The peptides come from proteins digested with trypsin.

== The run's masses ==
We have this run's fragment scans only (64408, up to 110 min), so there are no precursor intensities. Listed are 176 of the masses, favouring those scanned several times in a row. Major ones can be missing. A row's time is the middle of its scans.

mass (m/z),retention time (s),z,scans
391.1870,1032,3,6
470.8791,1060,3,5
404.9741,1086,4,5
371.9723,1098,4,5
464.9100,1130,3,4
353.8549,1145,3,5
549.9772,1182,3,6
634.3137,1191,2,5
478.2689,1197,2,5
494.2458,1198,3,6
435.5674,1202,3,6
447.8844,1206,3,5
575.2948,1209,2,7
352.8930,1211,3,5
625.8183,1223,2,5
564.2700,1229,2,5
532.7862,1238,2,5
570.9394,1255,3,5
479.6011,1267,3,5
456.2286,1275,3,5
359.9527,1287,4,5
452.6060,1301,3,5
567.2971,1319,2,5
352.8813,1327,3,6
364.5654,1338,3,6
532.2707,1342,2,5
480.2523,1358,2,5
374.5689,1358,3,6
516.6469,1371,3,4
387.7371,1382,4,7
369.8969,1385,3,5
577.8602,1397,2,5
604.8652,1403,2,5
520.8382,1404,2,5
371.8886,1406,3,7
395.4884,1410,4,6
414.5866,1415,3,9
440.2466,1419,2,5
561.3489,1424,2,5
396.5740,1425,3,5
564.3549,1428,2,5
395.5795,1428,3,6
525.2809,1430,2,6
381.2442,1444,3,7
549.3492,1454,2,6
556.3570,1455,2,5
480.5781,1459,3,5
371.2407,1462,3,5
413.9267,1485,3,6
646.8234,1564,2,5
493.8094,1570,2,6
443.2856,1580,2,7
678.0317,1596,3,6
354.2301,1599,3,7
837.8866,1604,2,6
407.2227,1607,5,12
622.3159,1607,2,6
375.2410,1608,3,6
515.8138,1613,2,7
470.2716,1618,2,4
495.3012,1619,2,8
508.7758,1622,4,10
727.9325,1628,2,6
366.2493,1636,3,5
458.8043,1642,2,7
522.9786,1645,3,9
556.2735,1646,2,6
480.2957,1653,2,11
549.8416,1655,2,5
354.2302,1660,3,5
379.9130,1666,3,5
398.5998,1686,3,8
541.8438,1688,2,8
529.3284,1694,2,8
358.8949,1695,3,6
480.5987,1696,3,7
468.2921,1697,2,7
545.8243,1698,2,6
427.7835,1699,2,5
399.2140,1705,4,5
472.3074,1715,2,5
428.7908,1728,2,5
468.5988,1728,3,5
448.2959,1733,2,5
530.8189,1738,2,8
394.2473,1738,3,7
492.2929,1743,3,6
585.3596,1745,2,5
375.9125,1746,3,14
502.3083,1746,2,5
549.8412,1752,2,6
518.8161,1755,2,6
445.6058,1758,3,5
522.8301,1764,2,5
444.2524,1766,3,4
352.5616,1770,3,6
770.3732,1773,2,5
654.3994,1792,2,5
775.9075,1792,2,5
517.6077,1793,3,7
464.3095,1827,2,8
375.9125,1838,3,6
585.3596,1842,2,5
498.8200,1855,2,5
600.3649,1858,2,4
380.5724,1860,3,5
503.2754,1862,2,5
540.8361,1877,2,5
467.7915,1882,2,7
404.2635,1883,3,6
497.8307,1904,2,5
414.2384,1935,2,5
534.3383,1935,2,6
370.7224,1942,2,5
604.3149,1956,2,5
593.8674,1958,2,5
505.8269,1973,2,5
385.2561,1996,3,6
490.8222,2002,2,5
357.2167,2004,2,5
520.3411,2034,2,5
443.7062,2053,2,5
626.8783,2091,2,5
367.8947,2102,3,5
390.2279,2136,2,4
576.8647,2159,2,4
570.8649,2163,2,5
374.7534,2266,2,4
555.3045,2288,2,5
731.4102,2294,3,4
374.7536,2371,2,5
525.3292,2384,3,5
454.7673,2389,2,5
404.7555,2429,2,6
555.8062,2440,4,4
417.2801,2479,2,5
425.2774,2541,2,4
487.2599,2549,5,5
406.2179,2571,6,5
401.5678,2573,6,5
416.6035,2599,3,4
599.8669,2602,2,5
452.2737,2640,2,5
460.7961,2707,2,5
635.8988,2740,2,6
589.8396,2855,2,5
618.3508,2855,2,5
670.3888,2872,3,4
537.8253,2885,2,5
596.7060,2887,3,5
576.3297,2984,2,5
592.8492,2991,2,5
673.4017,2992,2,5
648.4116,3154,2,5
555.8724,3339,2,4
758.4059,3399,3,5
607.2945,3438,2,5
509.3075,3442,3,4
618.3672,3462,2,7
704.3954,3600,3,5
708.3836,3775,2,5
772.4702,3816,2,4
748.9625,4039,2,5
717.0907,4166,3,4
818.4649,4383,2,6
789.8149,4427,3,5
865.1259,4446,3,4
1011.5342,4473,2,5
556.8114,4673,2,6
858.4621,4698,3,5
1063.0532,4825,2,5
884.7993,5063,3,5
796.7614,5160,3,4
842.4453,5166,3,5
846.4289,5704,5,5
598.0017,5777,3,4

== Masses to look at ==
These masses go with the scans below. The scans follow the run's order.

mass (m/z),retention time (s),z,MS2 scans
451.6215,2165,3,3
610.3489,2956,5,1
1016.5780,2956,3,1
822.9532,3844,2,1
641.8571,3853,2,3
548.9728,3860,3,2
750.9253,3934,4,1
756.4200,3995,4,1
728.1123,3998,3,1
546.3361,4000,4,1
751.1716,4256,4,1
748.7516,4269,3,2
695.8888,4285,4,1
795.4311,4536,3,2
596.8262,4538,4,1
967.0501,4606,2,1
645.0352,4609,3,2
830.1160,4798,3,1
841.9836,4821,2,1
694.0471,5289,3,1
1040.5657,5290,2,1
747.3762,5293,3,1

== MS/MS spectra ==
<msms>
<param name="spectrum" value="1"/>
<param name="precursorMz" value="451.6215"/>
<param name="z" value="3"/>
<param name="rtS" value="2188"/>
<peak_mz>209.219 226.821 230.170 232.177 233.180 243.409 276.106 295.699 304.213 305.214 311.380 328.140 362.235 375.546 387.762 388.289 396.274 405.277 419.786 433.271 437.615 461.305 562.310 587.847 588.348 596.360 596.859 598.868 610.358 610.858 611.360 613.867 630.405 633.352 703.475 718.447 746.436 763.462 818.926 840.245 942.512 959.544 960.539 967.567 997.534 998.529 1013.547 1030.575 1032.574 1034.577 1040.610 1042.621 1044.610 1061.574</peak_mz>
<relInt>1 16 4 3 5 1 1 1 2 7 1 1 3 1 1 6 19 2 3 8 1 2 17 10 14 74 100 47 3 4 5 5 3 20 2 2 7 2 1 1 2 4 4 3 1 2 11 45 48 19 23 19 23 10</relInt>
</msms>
Putative peptide: (tmtpro)-GAEAIK(tmtpro)R
Confidence: 0.60
Competing matches: (tmtpro)-GAEALK(tmtpro)R, 0.30
Mass alone cannot separate the I and L versions.
Matched peaks, assuming the first:
* 304.213 = y2^2+
* 396.274 = y4^2+
* 362.235 = b1
* 433.271 = b2
* 562.310 = b3
* 633.352 = b4
* 746.436 = b5
* 295.699 = y2-17^2+
* 703.475 = y3-17
* 387.762 = y4-17^2+
* 405.277 = a2
* 305.214 = intact tag

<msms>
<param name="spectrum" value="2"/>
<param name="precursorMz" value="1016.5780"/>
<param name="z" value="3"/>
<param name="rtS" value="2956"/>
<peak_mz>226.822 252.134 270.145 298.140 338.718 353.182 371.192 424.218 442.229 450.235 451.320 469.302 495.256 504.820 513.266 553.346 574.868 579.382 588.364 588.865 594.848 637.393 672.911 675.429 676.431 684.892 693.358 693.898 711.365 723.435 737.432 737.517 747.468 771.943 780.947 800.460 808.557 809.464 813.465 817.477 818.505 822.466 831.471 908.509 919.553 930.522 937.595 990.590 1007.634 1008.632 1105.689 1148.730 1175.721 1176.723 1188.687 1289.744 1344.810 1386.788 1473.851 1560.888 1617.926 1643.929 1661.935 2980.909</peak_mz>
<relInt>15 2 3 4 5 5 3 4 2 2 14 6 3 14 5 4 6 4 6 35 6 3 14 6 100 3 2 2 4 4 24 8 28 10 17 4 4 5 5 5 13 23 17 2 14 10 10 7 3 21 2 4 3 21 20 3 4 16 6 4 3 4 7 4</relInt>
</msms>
Putative peptide: (tmtpro)-K(tmtpro)AEAPAPAESTPTPTATAAPQK(tmtpro)
Confidence: 0.99
Matched peaks:
* 451.320 = y1
* 579.382 = y2
* 676.431 = y3
* 338.718 = y3^2+
* 747.468 = y4
* 818.505 = y5
* 919.553 = y6
* 990.590 = y7
* 1188.687 = y9
* 594.848 = y9^2+
* 1289.744 = y10
* 1386.788 = y11
* 693.898 = y11^2+
* 737.517 = b1
* 808.557 = b2
* 937.595 = b3
* 469.302 = b3^2+
* 1008.632 = b4
* 504.820 = b4^2+
* 1105.689 = b5
* 553.346 = b5^2+
* 1176.723 = b6
* 588.865 = b6^2+
* 637.393 = b7^2+
* 1344.810 = b8
* 672.911 = b8^2+
* 1473.851 = b9
* 737.432 = b9^2+
* 1560.888 = b10
* 780.947 = b10^2+
* 1661.935 = b11
* 831.471 = b11^2+
* 930.522 = b13^2+
* 684.892 = y11-18^2+
* 771.943 = b10-18^2+
* 1643.929 = b11-18
* 822.466 = b11-18^2+
* 1148.730 = a6
* 252.134 = internal PTA-18
* 270.145 = internal PTA
* 298.140 = internal EAP
* 371.192 = internal TPTA
* 442.229 = internal PTATA
* 513.266 = internal PTATAA

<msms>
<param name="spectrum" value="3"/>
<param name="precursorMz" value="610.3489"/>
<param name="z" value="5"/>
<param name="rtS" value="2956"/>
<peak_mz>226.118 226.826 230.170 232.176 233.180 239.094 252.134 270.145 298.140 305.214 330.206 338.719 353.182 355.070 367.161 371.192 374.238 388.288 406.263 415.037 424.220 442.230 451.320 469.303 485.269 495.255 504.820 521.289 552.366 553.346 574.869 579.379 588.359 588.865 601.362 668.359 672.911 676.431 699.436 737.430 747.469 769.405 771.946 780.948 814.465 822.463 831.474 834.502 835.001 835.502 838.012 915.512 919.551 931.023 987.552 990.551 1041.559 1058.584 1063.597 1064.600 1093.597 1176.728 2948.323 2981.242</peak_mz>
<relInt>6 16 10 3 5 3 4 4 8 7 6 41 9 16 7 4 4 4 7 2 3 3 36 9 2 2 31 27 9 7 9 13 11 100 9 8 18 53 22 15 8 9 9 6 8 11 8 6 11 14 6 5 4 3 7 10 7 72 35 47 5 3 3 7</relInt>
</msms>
Same neutral mass as scan 2, at another charge and at about the same time. Shared peaks include scan 2's b10^2+, b11^2+, y1, y2, y3, y3^2+, y4 and y6.
Putative peptide: (tmtpro)-K(tmtpro)AEAPAPAESTPTPTATAAPQK(tmtpro)
Confidence: 0.99
Matched peaks:
* 451.320 = y1
* 579.379 = y2
* 676.431 = y3
* 338.719 = y3^2+
* 747.469 = y4
* 374.238 = y4^2+
* 919.551 = y6
* 469.303 = b3^2+
* 504.820 = b4^2+
* 553.346 = b5^2+
* 1176.728 = b6
* 588.865 = b6^2+
* 672.911 = b8^2+
* 737.430 = b9^2+
* 780.948 = b10^2+
* 831.474 = b11^2+
* 330.206 = y3-17^2+
* 771.946 = b10-18^2+
* 822.463 = b11-18^2+
* 226.118 = internal PQ
* 252.134 = internal PTA-18
* 270.145 = internal PTA
* 298.140 = internal EAP
* 371.192 = internal TPTA
* 442.230 = internal PTATA
* 305.214 = intact tag

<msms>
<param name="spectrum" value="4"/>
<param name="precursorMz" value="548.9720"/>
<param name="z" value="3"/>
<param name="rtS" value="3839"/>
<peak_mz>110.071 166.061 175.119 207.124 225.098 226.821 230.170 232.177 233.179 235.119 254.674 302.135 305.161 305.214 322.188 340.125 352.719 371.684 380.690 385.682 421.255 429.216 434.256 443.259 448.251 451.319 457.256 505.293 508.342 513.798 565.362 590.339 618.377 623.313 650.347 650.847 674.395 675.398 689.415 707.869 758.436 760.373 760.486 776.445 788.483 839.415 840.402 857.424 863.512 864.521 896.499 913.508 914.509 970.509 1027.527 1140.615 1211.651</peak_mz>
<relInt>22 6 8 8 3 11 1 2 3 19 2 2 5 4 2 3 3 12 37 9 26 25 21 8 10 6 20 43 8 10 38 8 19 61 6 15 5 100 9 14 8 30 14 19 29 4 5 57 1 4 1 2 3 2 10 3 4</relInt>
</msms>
Putative peptide: (tmtpro)-EALGLPHSDVFR
Confidence: 0.99
Matched peaks:
* 175.119 = y1
* 322.188 = y2
* 421.255 = y3
* 623.313 = y5
* 760.373 = y6
* 380.690 = y6^2+
* 857.424 = y7
* 429.216 = y7^2+
* 970.509 = y8
* 1027.527 = y9
* 1140.615 = y10
* 1211.651 = y11
* 434.256 = b1
* 505.293 = b2
* 618.377 = b3
* 675.398 = b4
* 788.483 = b5
* 305.161 = y2-17
* 371.684 = y6-18^2+
* 839.415 = y7-18
* 840.402 = y7-17
* 760.486 = a5
* 207.124 = internal PH-28
* 225.098 = internal HS
* 235.119 = internal PH
* 302.135 = internal SDV
* 340.125 = internal HSD
* 110.071 = imm(H)
* 305.214 = intact tag
Probably mixed in: (tmtpro)-GEVVSHIASDNVLGGK(tmtpro), charge 4, m/z 548.32; its peaks: y1 451.319, y2 508.342, y3 565.362, b4 689.415, b5 776.445, b6 913.508

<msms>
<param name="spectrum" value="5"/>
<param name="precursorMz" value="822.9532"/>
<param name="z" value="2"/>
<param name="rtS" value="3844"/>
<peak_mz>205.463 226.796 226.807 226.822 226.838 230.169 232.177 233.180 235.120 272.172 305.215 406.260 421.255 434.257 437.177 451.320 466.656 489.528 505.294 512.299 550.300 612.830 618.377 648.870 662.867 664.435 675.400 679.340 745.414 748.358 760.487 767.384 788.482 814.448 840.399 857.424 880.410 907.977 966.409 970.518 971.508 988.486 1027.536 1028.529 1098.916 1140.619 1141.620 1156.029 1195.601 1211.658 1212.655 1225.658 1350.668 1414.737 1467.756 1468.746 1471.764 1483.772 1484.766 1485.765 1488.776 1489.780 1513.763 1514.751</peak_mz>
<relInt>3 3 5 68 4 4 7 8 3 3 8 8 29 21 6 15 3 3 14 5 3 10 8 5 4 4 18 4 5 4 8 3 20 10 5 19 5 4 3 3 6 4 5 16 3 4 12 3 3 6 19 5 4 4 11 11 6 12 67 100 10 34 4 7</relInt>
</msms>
Same neutral mass as scan 4, in a different charge state and at about the same time. The peaks in common include scan 4's b4, b5, y3, y7, y8, y9, y10 and y11.
Putative peptide: (tmtpro)-EALGLPHSDVFR
Confidence: 0.99
Matched peaks:
* 421.255 = y3
* 857.424 = y7
* 970.518 = y8
* 1027.536 = y9
* 1140.619 = y10
* 1211.658 = y11
* 434.257 = b1
* 505.294 = b2
* 618.377 = b3
* 675.400 = b4
* 788.482 = b5
* 612.830 = b9^2+
* 840.399 = y7-17
* 406.260 = a1
* 760.487 = a5
* 814.448 = precursor-17^2+
* 437.177 = internal PHSD
* 305.215 = intact tag

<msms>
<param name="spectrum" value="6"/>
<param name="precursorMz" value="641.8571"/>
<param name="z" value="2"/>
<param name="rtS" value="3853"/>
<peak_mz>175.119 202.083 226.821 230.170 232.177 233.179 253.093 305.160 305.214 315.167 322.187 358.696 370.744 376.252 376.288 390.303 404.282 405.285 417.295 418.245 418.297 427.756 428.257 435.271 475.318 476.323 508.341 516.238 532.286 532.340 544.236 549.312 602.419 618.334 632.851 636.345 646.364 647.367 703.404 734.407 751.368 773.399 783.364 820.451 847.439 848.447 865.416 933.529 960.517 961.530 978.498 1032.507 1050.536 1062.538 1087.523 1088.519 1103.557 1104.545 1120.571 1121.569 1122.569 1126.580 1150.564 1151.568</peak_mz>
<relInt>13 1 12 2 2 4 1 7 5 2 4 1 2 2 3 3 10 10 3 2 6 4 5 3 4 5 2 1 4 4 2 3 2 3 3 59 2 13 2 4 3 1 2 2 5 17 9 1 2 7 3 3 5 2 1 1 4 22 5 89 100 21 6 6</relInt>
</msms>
Putative peptide: (tmtpro)-LNDSNLFR
Confidence: 0.99
Matched peaks:
* 175.119 = y1
* 322.187 = y2
* 435.271 = y3
* 549.312 = y4
* 636.345 = y5
* 751.368 = y6
* 865.416 = y7
* 418.297 = b1
* 532.340 = b2
* 647.367 = b3
* 848.447 = b5
* 961.530 = b6
* 305.160 = y2-17
* 418.245 = y3-17
* 532.286 = y4-17
* 618.334 = y5-18
* 390.303 = a1
* 820.451 = a5
* 933.529 = a6
* 632.851 = precursor-18^2+
* 315.167 = internal SNL
* 305.214 = intact tag

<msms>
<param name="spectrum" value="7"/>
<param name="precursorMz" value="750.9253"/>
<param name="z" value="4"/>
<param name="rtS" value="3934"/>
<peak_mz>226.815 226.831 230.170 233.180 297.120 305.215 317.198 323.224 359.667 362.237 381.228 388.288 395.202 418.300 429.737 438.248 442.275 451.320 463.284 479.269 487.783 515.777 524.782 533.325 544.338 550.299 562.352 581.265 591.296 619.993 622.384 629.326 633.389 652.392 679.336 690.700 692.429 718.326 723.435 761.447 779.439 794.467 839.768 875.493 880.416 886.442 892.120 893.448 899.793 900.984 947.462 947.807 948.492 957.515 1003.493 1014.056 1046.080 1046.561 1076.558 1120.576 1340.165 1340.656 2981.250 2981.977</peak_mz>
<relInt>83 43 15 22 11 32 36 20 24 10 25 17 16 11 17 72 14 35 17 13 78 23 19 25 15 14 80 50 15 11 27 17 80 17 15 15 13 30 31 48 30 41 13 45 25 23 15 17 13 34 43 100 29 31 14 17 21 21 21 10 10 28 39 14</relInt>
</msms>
Putative peptide: (tmtpro)-ASVAQNVILNETK(tmtpro)DDATGNK(tmtpro)
Confidence: 0.99
Matched peaks:
* 451.320 = y1
* 622.384 = y3
* 723.435 = y4
* 794.467 = y5
* 779.439 = y9^2+
* 900.984 = y11^2+
* 463.284 = b2
* 562.352 = b3
* 633.389 = b4
* 761.447 = b5
* 875.493 = b6
* 544.338 = b3-18
* 305.215 = intact tag

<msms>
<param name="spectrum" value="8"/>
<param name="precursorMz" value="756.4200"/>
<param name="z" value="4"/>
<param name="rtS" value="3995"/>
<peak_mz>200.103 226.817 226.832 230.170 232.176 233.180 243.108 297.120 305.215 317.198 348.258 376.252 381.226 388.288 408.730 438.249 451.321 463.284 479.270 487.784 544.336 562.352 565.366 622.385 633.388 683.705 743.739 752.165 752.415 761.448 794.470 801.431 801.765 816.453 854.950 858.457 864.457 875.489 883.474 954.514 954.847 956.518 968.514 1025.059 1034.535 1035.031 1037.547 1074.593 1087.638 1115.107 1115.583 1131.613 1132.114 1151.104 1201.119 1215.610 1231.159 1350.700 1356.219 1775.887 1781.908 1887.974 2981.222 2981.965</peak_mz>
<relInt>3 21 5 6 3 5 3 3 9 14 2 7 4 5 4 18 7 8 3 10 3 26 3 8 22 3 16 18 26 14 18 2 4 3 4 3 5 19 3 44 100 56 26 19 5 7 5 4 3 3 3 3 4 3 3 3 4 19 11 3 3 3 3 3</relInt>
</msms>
Against scan 7, the neutral mass is about 21.98 Da heavier. Recurring here: scan 7's b2, b3, b4, b5, b6, y1, y3 and y5.
Putative peptide: (tmtpro)-ASVAQNVILNETK(tmtpro)DDATGNK(tmtpro) + a sodium ion in place of a proton (+21.982 Da) (site open)
Confidence: 0.90
Matched peaks:
* 451.321 = y1
* 565.366 = y2
* 622.385 = y3
* 794.470 = y5
* 854.950 = y10^2+
* 968.514 = y12^2+
* 1025.059 = y13^2+
* 683.705 = y13^3+
* 1074.593 = y14^2+
* 1131.613 = y15^2+
* 1231.159 = y17^2+
* 376.252 = b1
* 463.284 = b2
* 562.352 = b3
* 633.388 = b4
* 761.448 = b5
* 875.489 = b6
* 1087.638 = b8
* 1115.107 = b15^2+
* 544.336 = b3-18
* 858.457 = b6-17
* 348.258 = a1
* 752.165 = precursor-17^4+
* 305.215 = intact tag
* 752.415 = precursor-17^4+ 13C
* 1132.114 = y15^2+ 13C

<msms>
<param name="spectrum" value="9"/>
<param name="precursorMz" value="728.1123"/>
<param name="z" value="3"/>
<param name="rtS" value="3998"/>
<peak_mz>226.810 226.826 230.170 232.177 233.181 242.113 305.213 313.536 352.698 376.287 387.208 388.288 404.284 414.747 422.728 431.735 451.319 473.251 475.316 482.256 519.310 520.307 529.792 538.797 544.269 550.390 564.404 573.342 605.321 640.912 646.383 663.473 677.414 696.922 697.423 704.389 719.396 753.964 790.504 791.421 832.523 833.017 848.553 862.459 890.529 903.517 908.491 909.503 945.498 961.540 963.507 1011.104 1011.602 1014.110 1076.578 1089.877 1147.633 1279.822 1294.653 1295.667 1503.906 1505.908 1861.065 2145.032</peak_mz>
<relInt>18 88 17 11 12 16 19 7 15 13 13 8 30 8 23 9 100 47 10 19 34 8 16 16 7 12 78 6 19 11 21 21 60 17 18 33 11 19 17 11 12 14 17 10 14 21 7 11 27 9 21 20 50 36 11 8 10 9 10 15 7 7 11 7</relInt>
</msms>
Putative peptide: (tmtpro)-VN(deam)EALAGK(tmtpro)LPEK(tmtpro)
Confidence: 0.99
Matched peaks:
* 451.319 = y1
* 677.414 = y3
* 790.504 = y4
* 1279.822 = y6
* 832.523 = y10^2+
* 404.284 = b1
* 519.310 = b2
* 719.396 = b4
* 903.517 = b6
* 696.922 = b8^2+
* 1505.908 = b9
* 376.287 = a1
* 305.213 = intact tag
* 697.423 = b8^2+ 13C

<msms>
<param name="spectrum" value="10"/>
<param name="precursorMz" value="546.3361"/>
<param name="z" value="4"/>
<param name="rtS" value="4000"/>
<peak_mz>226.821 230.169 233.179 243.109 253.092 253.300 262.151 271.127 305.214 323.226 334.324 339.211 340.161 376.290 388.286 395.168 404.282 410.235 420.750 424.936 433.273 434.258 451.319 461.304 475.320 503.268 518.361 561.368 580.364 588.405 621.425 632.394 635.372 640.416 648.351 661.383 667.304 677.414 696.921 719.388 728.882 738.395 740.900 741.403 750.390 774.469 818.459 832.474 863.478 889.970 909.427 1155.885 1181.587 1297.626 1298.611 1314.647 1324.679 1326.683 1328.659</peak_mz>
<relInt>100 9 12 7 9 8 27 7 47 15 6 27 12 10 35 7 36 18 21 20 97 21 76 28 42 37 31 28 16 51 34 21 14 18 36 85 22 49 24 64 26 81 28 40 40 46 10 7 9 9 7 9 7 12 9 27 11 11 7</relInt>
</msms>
The same neutral mass as scan 9, at another charge and at about the same time. The peaks in common include scan 9's b1, b4, b8^2+, y1 and y3.
Putative peptide: (tmtpro)-VN(deam)EALAGK(tmtpro)LPEK(tmtpro)
Confidence: 0.95
Matched peaks:
* 451.319 = y1
* 580.364 = y2
* 677.414 = y3
* 339.211 = y3^2+
* 640.416 = y6^2+
* 404.282 = b1
* 648.351 = b3
* 719.388 = b4
* 832.474 = b5
* 696.921 = b8^2+
* 376.290 = a1
* 561.368 = internal AGK(tmtpro)
* 305.214 = intact tag

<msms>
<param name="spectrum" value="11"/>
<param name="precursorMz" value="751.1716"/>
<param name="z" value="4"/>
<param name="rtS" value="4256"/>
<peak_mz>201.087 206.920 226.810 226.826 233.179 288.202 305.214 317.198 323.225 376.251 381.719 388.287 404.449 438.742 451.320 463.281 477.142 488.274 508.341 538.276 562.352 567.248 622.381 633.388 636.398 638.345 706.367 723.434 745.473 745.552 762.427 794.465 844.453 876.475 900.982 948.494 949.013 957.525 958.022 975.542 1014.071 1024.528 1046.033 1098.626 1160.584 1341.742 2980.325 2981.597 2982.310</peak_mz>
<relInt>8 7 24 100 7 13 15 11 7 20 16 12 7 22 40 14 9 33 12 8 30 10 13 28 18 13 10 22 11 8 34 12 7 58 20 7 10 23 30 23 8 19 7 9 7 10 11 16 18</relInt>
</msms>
Against scan 7, this peptide measures about 0.99 Da heavier. Recurring here: that scan's b2, b3, b4, y1, y3, y4, y5 and y11^2+. Moved by the same mass: that scan's b5 to 762.427, b6 to 876.475.
Putative peptide: (tmtpro)-ASVAQ(deam)NVILNETK(tmtpro)DDATGNK(tmtpro)
Confidence: 0.98
Matched peaks:
* 451.320 = y1
* 622.381 = y3
* 723.434 = y4
* 794.465 = y5
* 1024.528 = y7
* 900.982 = y11^2+
* 957.525 = y12^2+
* 1014.071 = y13^2+
* 376.251 = b1
* 463.281 = b2
* 562.352 = b3
* 633.388 = b4
* 762.427 = b5
* 876.475 = b6
* 975.542 = b7
* 949.013 = y12-17^2+
* 201.087 = internal AQ(deam)
* 305.214 = intact tag
* 958.022 = y12^2+ 13C

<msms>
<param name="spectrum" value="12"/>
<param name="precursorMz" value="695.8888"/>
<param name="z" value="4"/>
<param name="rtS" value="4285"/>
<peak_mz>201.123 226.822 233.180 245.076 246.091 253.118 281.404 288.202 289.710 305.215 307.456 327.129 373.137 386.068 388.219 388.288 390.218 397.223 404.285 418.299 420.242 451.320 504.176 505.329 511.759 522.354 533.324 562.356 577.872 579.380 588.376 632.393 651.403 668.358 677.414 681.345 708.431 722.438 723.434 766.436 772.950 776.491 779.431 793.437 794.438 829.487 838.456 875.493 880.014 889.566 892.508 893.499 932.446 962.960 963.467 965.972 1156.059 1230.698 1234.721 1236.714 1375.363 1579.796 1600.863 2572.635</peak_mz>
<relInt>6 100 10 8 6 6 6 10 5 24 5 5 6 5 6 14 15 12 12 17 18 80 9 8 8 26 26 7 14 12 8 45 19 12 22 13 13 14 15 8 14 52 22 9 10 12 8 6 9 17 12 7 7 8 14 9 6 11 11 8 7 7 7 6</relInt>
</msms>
Putative peptide: (tmtpro)-DIVM(ox)NETLENFK(tmtpro)AEAK(tmtpro)
Confidence: 0.99
Matched peaks:
* 451.320 = y1
* 522.354 = y2
* 651.403 = y3
* 722.438 = y4
* 577.872 = y5^2+
* 708.431 = y7^2+
* 772.950 = y8^2+
* 829.487 = y9^2+
* 880.014 = y10^2+
* 420.242 = b1
* 533.324 = b2
* 632.393 = b3
* 779.431 = b4
* 505.329 = a2
* 305.215 = intact tag

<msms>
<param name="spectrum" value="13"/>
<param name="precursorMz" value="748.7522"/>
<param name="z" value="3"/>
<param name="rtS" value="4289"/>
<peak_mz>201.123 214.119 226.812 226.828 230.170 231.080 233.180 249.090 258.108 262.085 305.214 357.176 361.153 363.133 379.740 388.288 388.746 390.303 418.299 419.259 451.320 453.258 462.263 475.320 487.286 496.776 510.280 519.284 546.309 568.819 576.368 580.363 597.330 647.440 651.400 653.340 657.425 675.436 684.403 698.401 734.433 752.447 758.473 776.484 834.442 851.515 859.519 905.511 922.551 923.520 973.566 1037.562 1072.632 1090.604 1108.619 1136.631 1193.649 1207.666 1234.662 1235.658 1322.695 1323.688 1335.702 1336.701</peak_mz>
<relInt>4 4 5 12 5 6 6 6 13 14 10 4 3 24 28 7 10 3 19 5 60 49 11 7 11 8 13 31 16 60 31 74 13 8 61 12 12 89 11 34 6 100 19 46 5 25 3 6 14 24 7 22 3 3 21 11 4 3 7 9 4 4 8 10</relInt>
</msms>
Putative peptide: (tmtpro)-IGTVTM(ox)NVGEAVTAEK(tmtpro)
Confidence: 0.99
Matched peaks:
* 451.320 = y1
* 580.363 = y2
* 651.400 = y3
* 752.447 = y4
* 851.515 = y5
* 922.551 = y6
* 1108.619 = y8
* 418.299 = b1
* 475.320 = b2
* 576.368 = b3
* 675.436 = b4
* 776.484 = b5
* 923.520 = b6
* 1037.562 = b7
* 1136.631 = b8
* 1193.649 = b9
* 1322.695 = b10
* 734.433 = y4-18
* 1090.604 = y8-18
* 657.425 = b4-18
* 758.473 = b5-18
* 859.519 = b6-64
* 905.511 = b6-18
* 973.566 = b7-64
* 1072.632 = b8-64
* 390.303 = a1
* 647.440 = a4
* 201.123 = internal TV
* 214.119 = internal NV
* 231.080 = internal TM(ox)-18
* 249.090 = internal TM(ox)
* 258.108 = internal GEA
* 262.085 = internal M(ox)N
* 357.176 = internal VGEA
* 361.153 = internal M(ox)NV
* 363.133 = internal TM(ox)N
* 305.214 = intact tag
* 1323.688 = b10 13C

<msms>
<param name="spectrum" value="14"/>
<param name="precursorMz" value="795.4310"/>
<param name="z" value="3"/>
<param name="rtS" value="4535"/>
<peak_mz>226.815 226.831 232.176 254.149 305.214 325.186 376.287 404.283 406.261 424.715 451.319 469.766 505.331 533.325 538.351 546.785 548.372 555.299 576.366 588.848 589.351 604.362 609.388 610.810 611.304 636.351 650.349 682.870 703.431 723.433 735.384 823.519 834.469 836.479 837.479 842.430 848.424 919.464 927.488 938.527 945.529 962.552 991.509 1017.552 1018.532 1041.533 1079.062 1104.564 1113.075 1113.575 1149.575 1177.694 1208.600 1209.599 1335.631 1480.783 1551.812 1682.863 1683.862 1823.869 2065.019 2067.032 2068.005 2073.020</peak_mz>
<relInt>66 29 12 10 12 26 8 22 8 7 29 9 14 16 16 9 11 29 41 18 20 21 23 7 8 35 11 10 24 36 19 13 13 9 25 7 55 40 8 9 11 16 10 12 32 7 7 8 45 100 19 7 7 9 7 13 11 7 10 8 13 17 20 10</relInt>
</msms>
Putative peptide: (tmtpro)-VEAVMAGMDITPEREK(tmtpro)
Confidence: 0.99
Matched peaks:
* 451.319 = y1
* 962.552 = y5
* 588.848 = y7^2+
* 404.283 = b1
* 533.325 = b2
* 604.362 = b3
* 703.431 = b4
* 834.469 = b5
* 1208.600 = b9
* 945.529 = y5-17
* 376.287 = a1
* 505.331 = a2
* 576.366 = a3
* 305.214 = intact tag
* 589.351 = y7^2+ 13C
* 1209.599 = b9 13C

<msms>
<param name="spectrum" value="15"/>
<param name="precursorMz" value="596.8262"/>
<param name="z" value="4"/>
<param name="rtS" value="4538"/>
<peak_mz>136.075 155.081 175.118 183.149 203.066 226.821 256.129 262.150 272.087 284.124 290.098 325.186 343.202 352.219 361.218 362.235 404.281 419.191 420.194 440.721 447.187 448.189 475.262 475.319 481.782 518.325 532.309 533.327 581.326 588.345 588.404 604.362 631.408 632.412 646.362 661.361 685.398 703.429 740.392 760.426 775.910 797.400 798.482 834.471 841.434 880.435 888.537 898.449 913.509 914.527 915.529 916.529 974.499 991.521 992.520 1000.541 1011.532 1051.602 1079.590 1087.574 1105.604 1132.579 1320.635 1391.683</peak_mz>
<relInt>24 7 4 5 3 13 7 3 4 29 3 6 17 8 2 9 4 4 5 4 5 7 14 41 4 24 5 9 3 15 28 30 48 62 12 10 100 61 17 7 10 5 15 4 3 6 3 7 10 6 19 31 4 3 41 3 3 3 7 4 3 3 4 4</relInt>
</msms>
Same neutral mass as scan 14, at another charge and at about the same time. The peaks in common include that scan's b1, b2, b3, b4 and b5.
Putative peptide: (tmtpro)-VEAVMAGMDITPEREK(tmtpro)
Confidence: 0.99
Matched peaks:
* 481.782 = y5^2+
* 532.309 = y6^2+
* 646.362 = y8^2+
* 740.392 = y10^2+
* 775.910 = y11^2+
* 841.434 = y12^2+
* 404.281 = b1
* 533.327 = b2
* 604.362 = b3
* 703.429 = b4
* 834.471 = b5

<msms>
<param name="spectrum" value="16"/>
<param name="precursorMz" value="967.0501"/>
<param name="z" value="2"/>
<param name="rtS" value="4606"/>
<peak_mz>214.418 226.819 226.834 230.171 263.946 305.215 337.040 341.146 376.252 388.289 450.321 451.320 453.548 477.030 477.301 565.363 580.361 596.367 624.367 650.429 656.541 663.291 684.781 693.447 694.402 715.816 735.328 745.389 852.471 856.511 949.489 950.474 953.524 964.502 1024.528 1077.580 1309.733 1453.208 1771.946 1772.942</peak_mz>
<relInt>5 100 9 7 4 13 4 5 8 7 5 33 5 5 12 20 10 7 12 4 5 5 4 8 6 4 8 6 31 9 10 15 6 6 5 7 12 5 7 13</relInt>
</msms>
Putative peptide: (tmtpro)-ATFPENIYIEK(tmtpro)
Confidence: 0.99
Matched peaks:
* 451.320 = y1
* 580.361 = y2
* 693.447 = y3
* 856.511 = y4
* 1309.733 = y8
* 376.252 = b1
* 477.301 = b2
* 624.367 = b3
* 964.502 = b6
* 1077.580 = b7
* 596.367 = a3
* 341.146 = internal PEN
* 305.215 = intact tag

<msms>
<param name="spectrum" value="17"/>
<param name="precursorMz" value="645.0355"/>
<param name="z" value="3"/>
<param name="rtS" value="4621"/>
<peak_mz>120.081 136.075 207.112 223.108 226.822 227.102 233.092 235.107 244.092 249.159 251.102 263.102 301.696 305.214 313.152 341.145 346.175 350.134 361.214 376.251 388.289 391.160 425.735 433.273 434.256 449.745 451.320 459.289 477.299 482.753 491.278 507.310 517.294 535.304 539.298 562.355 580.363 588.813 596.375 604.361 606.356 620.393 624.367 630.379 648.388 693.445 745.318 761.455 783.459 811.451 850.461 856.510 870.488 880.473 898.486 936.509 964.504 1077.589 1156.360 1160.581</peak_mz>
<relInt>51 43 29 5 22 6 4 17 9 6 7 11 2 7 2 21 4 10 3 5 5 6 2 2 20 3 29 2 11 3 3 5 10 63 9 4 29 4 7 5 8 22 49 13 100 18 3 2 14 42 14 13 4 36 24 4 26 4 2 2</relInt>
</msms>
Same neutral mass as scan 16, in a different charge state and at about the same time. Shared peaks include scan 16's b2, b3, b6, b7, y1, y2, y3 and y4.
Putative peptide: (tmtpro)-ATFPENIYIEK(tmtpro)
Confidence: 0.99
Matched peaks:
* 451.320 = y1
* 580.363 = y2
* 693.445 = y3
* 856.510 = y4
* 376.251 = b1
* 477.299 = b2
* 624.367 = b3
* 850.461 = b5
* 964.504 = b6
* 1077.589 = b7
* 562.355 = y2-18
* 459.289 = b2-18
* 606.356 = b3-18
* 596.375 = a3
* 936.509 = a6
* 341.145 = internal PEN
* 346.175 = internal TFP
* 120.081 = imm(F)
* 136.075 = imm(Y)
* 305.214 = intact tag

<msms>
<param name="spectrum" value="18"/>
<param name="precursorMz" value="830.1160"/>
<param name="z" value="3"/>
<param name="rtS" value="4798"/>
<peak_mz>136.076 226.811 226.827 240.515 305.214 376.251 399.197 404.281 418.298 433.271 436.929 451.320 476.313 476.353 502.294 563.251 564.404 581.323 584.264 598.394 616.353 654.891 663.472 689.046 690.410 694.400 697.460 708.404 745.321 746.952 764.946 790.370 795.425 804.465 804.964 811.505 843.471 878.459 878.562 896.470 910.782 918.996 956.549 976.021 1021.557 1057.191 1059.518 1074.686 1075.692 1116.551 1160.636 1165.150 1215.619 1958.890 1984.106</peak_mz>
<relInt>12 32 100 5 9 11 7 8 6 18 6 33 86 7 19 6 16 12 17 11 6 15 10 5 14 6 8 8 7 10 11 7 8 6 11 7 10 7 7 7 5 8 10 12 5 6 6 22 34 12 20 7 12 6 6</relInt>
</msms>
Putative peptide: (tmtpro)-Q(deam)FVDTYGVIPDHNVFK(tmtpro)
Confidence: 0.50
Matched peaks:
* 451.320 = y1
* 598.394 = y2
* 697.460 = y3
* 811.505 = y4
* 1160.636 = y7
* 581.323 = b2
* 795.425 = b4
* 896.470 = b5
* 1059.518 = b6
* 1116.551 = b7
* 1215.619 = b8
* 878.459 = b5-18
* 136.076 = imm(Y)
* 305.214 = intact tag

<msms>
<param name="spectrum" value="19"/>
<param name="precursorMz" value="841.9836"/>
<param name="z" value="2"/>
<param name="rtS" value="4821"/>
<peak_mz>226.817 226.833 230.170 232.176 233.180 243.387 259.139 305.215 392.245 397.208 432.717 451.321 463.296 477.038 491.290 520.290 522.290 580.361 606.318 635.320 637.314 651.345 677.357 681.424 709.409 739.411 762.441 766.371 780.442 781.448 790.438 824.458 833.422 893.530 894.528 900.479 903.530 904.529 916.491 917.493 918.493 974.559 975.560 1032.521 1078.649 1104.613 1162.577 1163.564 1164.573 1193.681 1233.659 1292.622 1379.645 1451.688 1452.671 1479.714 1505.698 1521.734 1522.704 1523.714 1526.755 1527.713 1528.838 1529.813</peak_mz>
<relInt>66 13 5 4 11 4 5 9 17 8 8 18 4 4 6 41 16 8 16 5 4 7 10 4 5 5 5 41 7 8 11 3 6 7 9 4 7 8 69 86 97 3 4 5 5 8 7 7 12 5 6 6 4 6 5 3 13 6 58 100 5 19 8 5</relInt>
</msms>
Putative peptide: (tmtpro)-WDAILAEEK(tmtpro)
Confidence: 0.90
Matched peaks:
* 451.321 = y1
* 580.361 = y2
* 709.409 = y3
* 780.442 = y4
* 893.530 = y5
* 491.290 = b1
* 606.318 = b2
* 677.357 = b3
* 790.438 = b4
* 903.530 = b5
* 974.559 = b6
* 762.441 = y4-18
* 463.296 = a1
* 305.215 = intact tag
* 904.529 = b5 13C
Probably mixed in: (tmtpro)-SMQDPIADMLTR, charge 2, m/z 841.43; its peaks: y4 520.290, y5 635.320, b3 651.345, b4 766.371, y8 916.491, b8 1162.577

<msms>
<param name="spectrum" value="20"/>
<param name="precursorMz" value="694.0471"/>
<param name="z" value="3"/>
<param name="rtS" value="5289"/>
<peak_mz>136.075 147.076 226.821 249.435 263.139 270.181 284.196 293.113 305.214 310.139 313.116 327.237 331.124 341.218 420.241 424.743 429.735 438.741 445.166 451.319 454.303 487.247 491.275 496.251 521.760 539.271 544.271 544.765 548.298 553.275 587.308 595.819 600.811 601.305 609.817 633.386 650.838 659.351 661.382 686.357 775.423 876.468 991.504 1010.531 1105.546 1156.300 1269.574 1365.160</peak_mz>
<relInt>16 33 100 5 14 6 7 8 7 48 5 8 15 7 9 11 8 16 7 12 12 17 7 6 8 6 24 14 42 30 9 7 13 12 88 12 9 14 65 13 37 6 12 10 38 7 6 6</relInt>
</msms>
Putative peptide: (tmtpro)-DAGINTDNIVALGLVYQ
Confidence: 0.99
Matched peaks:
* 147.076 = y1
* 310.139 = y2
* 420.241 = b1
* 491.275 = b2
* 548.298 = b3
* 661.382 = b4
* 775.423 = b5
* 876.468 = b6
* 991.504 = b7
* 1105.546 = b8
* 293.113 = y2-17
* 633.386 = a4
* 270.181 = internal GLV
* 284.196 = internal IVA
* 313.116 = internal NTD-18
* 331.124 = internal NTD
* 341.218 = internal VALG
* 445.166 = internal NTDN
* 136.075 = imm(Y)
* 305.214 = intact tag

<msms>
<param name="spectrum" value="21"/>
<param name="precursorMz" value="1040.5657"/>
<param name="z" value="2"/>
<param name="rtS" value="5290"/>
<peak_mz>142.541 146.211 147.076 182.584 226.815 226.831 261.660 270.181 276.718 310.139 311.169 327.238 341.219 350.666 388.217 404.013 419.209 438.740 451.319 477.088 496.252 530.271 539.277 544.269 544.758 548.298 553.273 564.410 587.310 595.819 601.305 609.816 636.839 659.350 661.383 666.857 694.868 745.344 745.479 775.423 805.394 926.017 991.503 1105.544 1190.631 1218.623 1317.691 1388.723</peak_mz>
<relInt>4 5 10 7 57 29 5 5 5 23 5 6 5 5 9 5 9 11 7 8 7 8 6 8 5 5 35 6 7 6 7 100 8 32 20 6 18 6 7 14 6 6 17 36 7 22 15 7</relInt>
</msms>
Same neutral mass as scan 20, at another charge and at about the same time. Recurring here: that scan's b3, b4, b5, b7, b8, y1 and y2.
Putative peptide: (tmtpro)-DAGINTDNIVALGLVYQ
Confidence: 0.99
Matched peaks:
* 147.076 = y1
* 310.139 = y2
* 548.298 = b3
* 661.383 = b4
* 775.423 = b5
* 991.503 = b7
* 1105.544 = b8
* 1218.623 = b9
* 1317.691 = b10
* 1388.723 = b11
* 1190.631 = a9
* 270.181 = internal GLV
* 341.219 = internal VALG

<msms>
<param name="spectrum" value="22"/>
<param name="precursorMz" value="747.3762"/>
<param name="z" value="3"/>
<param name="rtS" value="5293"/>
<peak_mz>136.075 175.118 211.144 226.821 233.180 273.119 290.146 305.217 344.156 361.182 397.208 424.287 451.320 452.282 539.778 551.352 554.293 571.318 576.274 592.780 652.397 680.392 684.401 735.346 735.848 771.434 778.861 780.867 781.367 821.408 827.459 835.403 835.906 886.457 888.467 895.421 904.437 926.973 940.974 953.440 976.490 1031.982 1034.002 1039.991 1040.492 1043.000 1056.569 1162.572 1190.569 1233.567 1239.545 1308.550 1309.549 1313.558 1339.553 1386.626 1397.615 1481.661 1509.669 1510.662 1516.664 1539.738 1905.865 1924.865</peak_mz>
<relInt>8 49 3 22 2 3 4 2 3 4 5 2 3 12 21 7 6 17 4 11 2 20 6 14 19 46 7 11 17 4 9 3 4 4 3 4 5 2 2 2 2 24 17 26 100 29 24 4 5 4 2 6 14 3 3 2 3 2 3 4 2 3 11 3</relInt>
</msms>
Putative peptide: unknown

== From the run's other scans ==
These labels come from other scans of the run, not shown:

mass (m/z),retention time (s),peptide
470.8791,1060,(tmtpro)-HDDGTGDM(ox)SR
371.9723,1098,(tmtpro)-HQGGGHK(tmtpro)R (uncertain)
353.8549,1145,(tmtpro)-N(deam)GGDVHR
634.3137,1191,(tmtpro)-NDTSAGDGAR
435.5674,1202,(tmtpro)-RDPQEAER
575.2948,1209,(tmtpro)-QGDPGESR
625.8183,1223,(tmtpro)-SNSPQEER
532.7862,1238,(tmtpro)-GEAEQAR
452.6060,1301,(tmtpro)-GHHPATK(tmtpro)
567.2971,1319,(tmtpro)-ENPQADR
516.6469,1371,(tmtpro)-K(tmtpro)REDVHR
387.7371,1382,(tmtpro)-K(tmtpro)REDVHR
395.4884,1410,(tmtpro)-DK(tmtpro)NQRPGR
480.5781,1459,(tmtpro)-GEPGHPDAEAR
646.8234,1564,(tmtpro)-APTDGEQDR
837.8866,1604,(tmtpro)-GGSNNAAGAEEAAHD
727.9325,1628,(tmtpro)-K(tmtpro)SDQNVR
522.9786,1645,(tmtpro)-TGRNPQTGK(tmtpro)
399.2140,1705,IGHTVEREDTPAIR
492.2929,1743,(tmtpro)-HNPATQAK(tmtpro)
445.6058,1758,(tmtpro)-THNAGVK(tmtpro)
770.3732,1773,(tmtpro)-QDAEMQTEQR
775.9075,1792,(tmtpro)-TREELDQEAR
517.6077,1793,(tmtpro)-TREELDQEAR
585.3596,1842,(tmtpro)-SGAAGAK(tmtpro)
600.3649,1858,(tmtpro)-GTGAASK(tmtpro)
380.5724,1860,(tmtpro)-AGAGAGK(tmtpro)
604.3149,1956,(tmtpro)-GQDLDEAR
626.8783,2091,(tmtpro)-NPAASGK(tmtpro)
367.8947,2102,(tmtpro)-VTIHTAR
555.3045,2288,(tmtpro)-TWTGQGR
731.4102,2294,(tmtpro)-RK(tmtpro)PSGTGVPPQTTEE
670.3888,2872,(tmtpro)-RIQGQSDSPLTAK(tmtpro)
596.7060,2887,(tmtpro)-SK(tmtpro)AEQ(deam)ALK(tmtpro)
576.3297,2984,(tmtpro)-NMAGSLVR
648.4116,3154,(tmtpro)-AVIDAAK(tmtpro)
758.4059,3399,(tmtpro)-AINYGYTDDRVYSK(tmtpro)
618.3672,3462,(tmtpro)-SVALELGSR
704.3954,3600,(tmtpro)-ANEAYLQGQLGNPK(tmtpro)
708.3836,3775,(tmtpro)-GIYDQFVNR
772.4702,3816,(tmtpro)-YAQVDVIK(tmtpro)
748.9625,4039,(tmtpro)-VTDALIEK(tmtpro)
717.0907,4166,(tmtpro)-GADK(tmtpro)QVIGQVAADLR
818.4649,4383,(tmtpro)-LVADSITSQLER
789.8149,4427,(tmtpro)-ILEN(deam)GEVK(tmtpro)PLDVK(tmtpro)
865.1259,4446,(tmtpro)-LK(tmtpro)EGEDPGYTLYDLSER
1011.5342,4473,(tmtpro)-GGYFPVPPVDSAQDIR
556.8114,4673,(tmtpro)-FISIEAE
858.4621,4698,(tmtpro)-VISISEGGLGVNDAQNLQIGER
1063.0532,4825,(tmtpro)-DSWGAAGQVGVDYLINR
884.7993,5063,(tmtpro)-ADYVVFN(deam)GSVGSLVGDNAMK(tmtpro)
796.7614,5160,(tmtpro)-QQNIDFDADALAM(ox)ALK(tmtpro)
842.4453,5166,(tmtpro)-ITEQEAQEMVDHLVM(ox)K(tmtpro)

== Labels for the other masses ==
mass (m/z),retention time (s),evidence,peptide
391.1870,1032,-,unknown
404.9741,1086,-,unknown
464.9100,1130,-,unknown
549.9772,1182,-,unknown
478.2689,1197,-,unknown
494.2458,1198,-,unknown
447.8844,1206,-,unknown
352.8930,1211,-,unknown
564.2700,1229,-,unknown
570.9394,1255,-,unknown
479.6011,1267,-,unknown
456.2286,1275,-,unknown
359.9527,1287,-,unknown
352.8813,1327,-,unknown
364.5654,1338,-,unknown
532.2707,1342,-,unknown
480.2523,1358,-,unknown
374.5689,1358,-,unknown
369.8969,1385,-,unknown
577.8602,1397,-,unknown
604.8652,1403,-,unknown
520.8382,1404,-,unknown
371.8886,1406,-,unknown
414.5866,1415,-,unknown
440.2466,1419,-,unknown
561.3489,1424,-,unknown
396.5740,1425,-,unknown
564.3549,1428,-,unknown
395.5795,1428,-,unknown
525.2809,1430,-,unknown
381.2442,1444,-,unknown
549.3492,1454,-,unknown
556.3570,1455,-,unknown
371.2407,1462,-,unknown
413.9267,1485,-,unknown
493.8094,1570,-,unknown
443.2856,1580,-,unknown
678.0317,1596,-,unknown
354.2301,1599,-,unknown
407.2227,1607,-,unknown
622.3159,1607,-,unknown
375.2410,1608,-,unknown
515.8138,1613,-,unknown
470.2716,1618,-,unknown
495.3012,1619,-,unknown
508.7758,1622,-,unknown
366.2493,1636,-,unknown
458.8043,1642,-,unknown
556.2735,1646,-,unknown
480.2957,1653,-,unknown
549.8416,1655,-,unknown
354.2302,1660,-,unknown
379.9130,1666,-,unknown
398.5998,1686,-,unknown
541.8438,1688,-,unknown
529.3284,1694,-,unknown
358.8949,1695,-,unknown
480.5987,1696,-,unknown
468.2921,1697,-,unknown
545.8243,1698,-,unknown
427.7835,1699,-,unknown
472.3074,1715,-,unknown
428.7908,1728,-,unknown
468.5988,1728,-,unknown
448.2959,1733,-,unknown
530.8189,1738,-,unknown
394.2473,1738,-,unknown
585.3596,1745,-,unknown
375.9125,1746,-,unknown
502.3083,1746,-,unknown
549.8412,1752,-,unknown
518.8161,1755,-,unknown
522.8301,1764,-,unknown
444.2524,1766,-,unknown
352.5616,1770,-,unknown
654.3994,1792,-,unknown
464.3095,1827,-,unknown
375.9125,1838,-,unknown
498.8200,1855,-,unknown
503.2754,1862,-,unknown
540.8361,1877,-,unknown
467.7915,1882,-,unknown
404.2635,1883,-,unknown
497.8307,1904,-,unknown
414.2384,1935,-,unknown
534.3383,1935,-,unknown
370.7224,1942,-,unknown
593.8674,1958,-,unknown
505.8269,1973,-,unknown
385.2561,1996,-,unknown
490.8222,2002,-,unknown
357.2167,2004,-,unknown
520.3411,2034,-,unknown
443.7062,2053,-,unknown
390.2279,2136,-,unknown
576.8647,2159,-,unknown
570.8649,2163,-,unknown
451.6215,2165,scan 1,(tmtpro)-GAEAIK(tmtpro)R (I or L uncertain)
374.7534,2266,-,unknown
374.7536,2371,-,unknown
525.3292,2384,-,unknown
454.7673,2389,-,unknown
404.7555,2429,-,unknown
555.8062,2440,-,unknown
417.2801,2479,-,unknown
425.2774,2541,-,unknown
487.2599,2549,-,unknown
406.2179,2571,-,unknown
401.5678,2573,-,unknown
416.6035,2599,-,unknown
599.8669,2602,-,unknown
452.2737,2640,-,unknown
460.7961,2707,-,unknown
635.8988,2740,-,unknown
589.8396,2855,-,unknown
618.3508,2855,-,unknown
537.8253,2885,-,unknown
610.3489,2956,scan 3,(tmtpro)-K(tmtpro)AEAPAPAESTPTPTATAAPQK(tmtpro)
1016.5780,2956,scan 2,(tmtpro)-K(tmtpro)AEAPAPAESTPTPTATAAPQK(tmtpro)
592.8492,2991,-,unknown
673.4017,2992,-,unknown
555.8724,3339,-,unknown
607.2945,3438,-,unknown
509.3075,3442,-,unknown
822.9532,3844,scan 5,(tmtpro)-EALGLPHSDVFR
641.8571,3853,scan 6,(tmtpro)-LNDSNLFR
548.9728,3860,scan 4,(tmtpro)-EALGLPHSDVFR
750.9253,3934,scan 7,(tmtpro)-ASVAQNVILNETK(tmtpro)DDATGNK(tmtpro)
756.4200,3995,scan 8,"(tmtpro)-ASVAQNVILNETK(tmtpro)DDATGNK(tmtpro) plus a sodium ion in place of a proton (+21.982 Da), site not determined"
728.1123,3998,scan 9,(tmtpro)-VN(deam)EALAGK(tmtpro)LPEK(tmtpro)
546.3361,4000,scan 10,(tmtpro)-VN(deam)EALAGK(tmtpro)LPEK(tmtpro)
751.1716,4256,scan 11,(tmtpro)-ASVAQ(deam)NVILNETK(tmtpro)DDATGNK(tmtpro)
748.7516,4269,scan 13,(tmtpro)-IGTVTM(ox)NVGEAVTAEK(tmtpro)
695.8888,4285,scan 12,(tmtpro)-DIVM(ox)NETLENFK(tmtpro)AEAK(tmtpro)
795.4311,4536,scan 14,(tmtpro)-VEAVMAGMDITPEREK(tmtpro)
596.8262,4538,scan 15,(tmtpro)-VEAVMAGMDITPEREK(tmtpro)
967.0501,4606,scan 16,(tmtpro)-ATFPENIYIEK(tmtpro)
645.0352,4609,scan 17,(tmtpro)-ATFPENIYIEK(tmtpro)
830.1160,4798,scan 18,(tmtpro)-Q(deam)FVDTYGVIPDHNVFK(tmtpro) (uncertain)
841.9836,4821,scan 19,(tmtpro)-WDAILAEEK(tmtpro)
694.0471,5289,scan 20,(tmtpro)-DAGINTDNIVALGLVYQ
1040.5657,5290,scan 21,(tmtpro)-DAGINTDNIVALGLVYQ
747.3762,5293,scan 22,unknown
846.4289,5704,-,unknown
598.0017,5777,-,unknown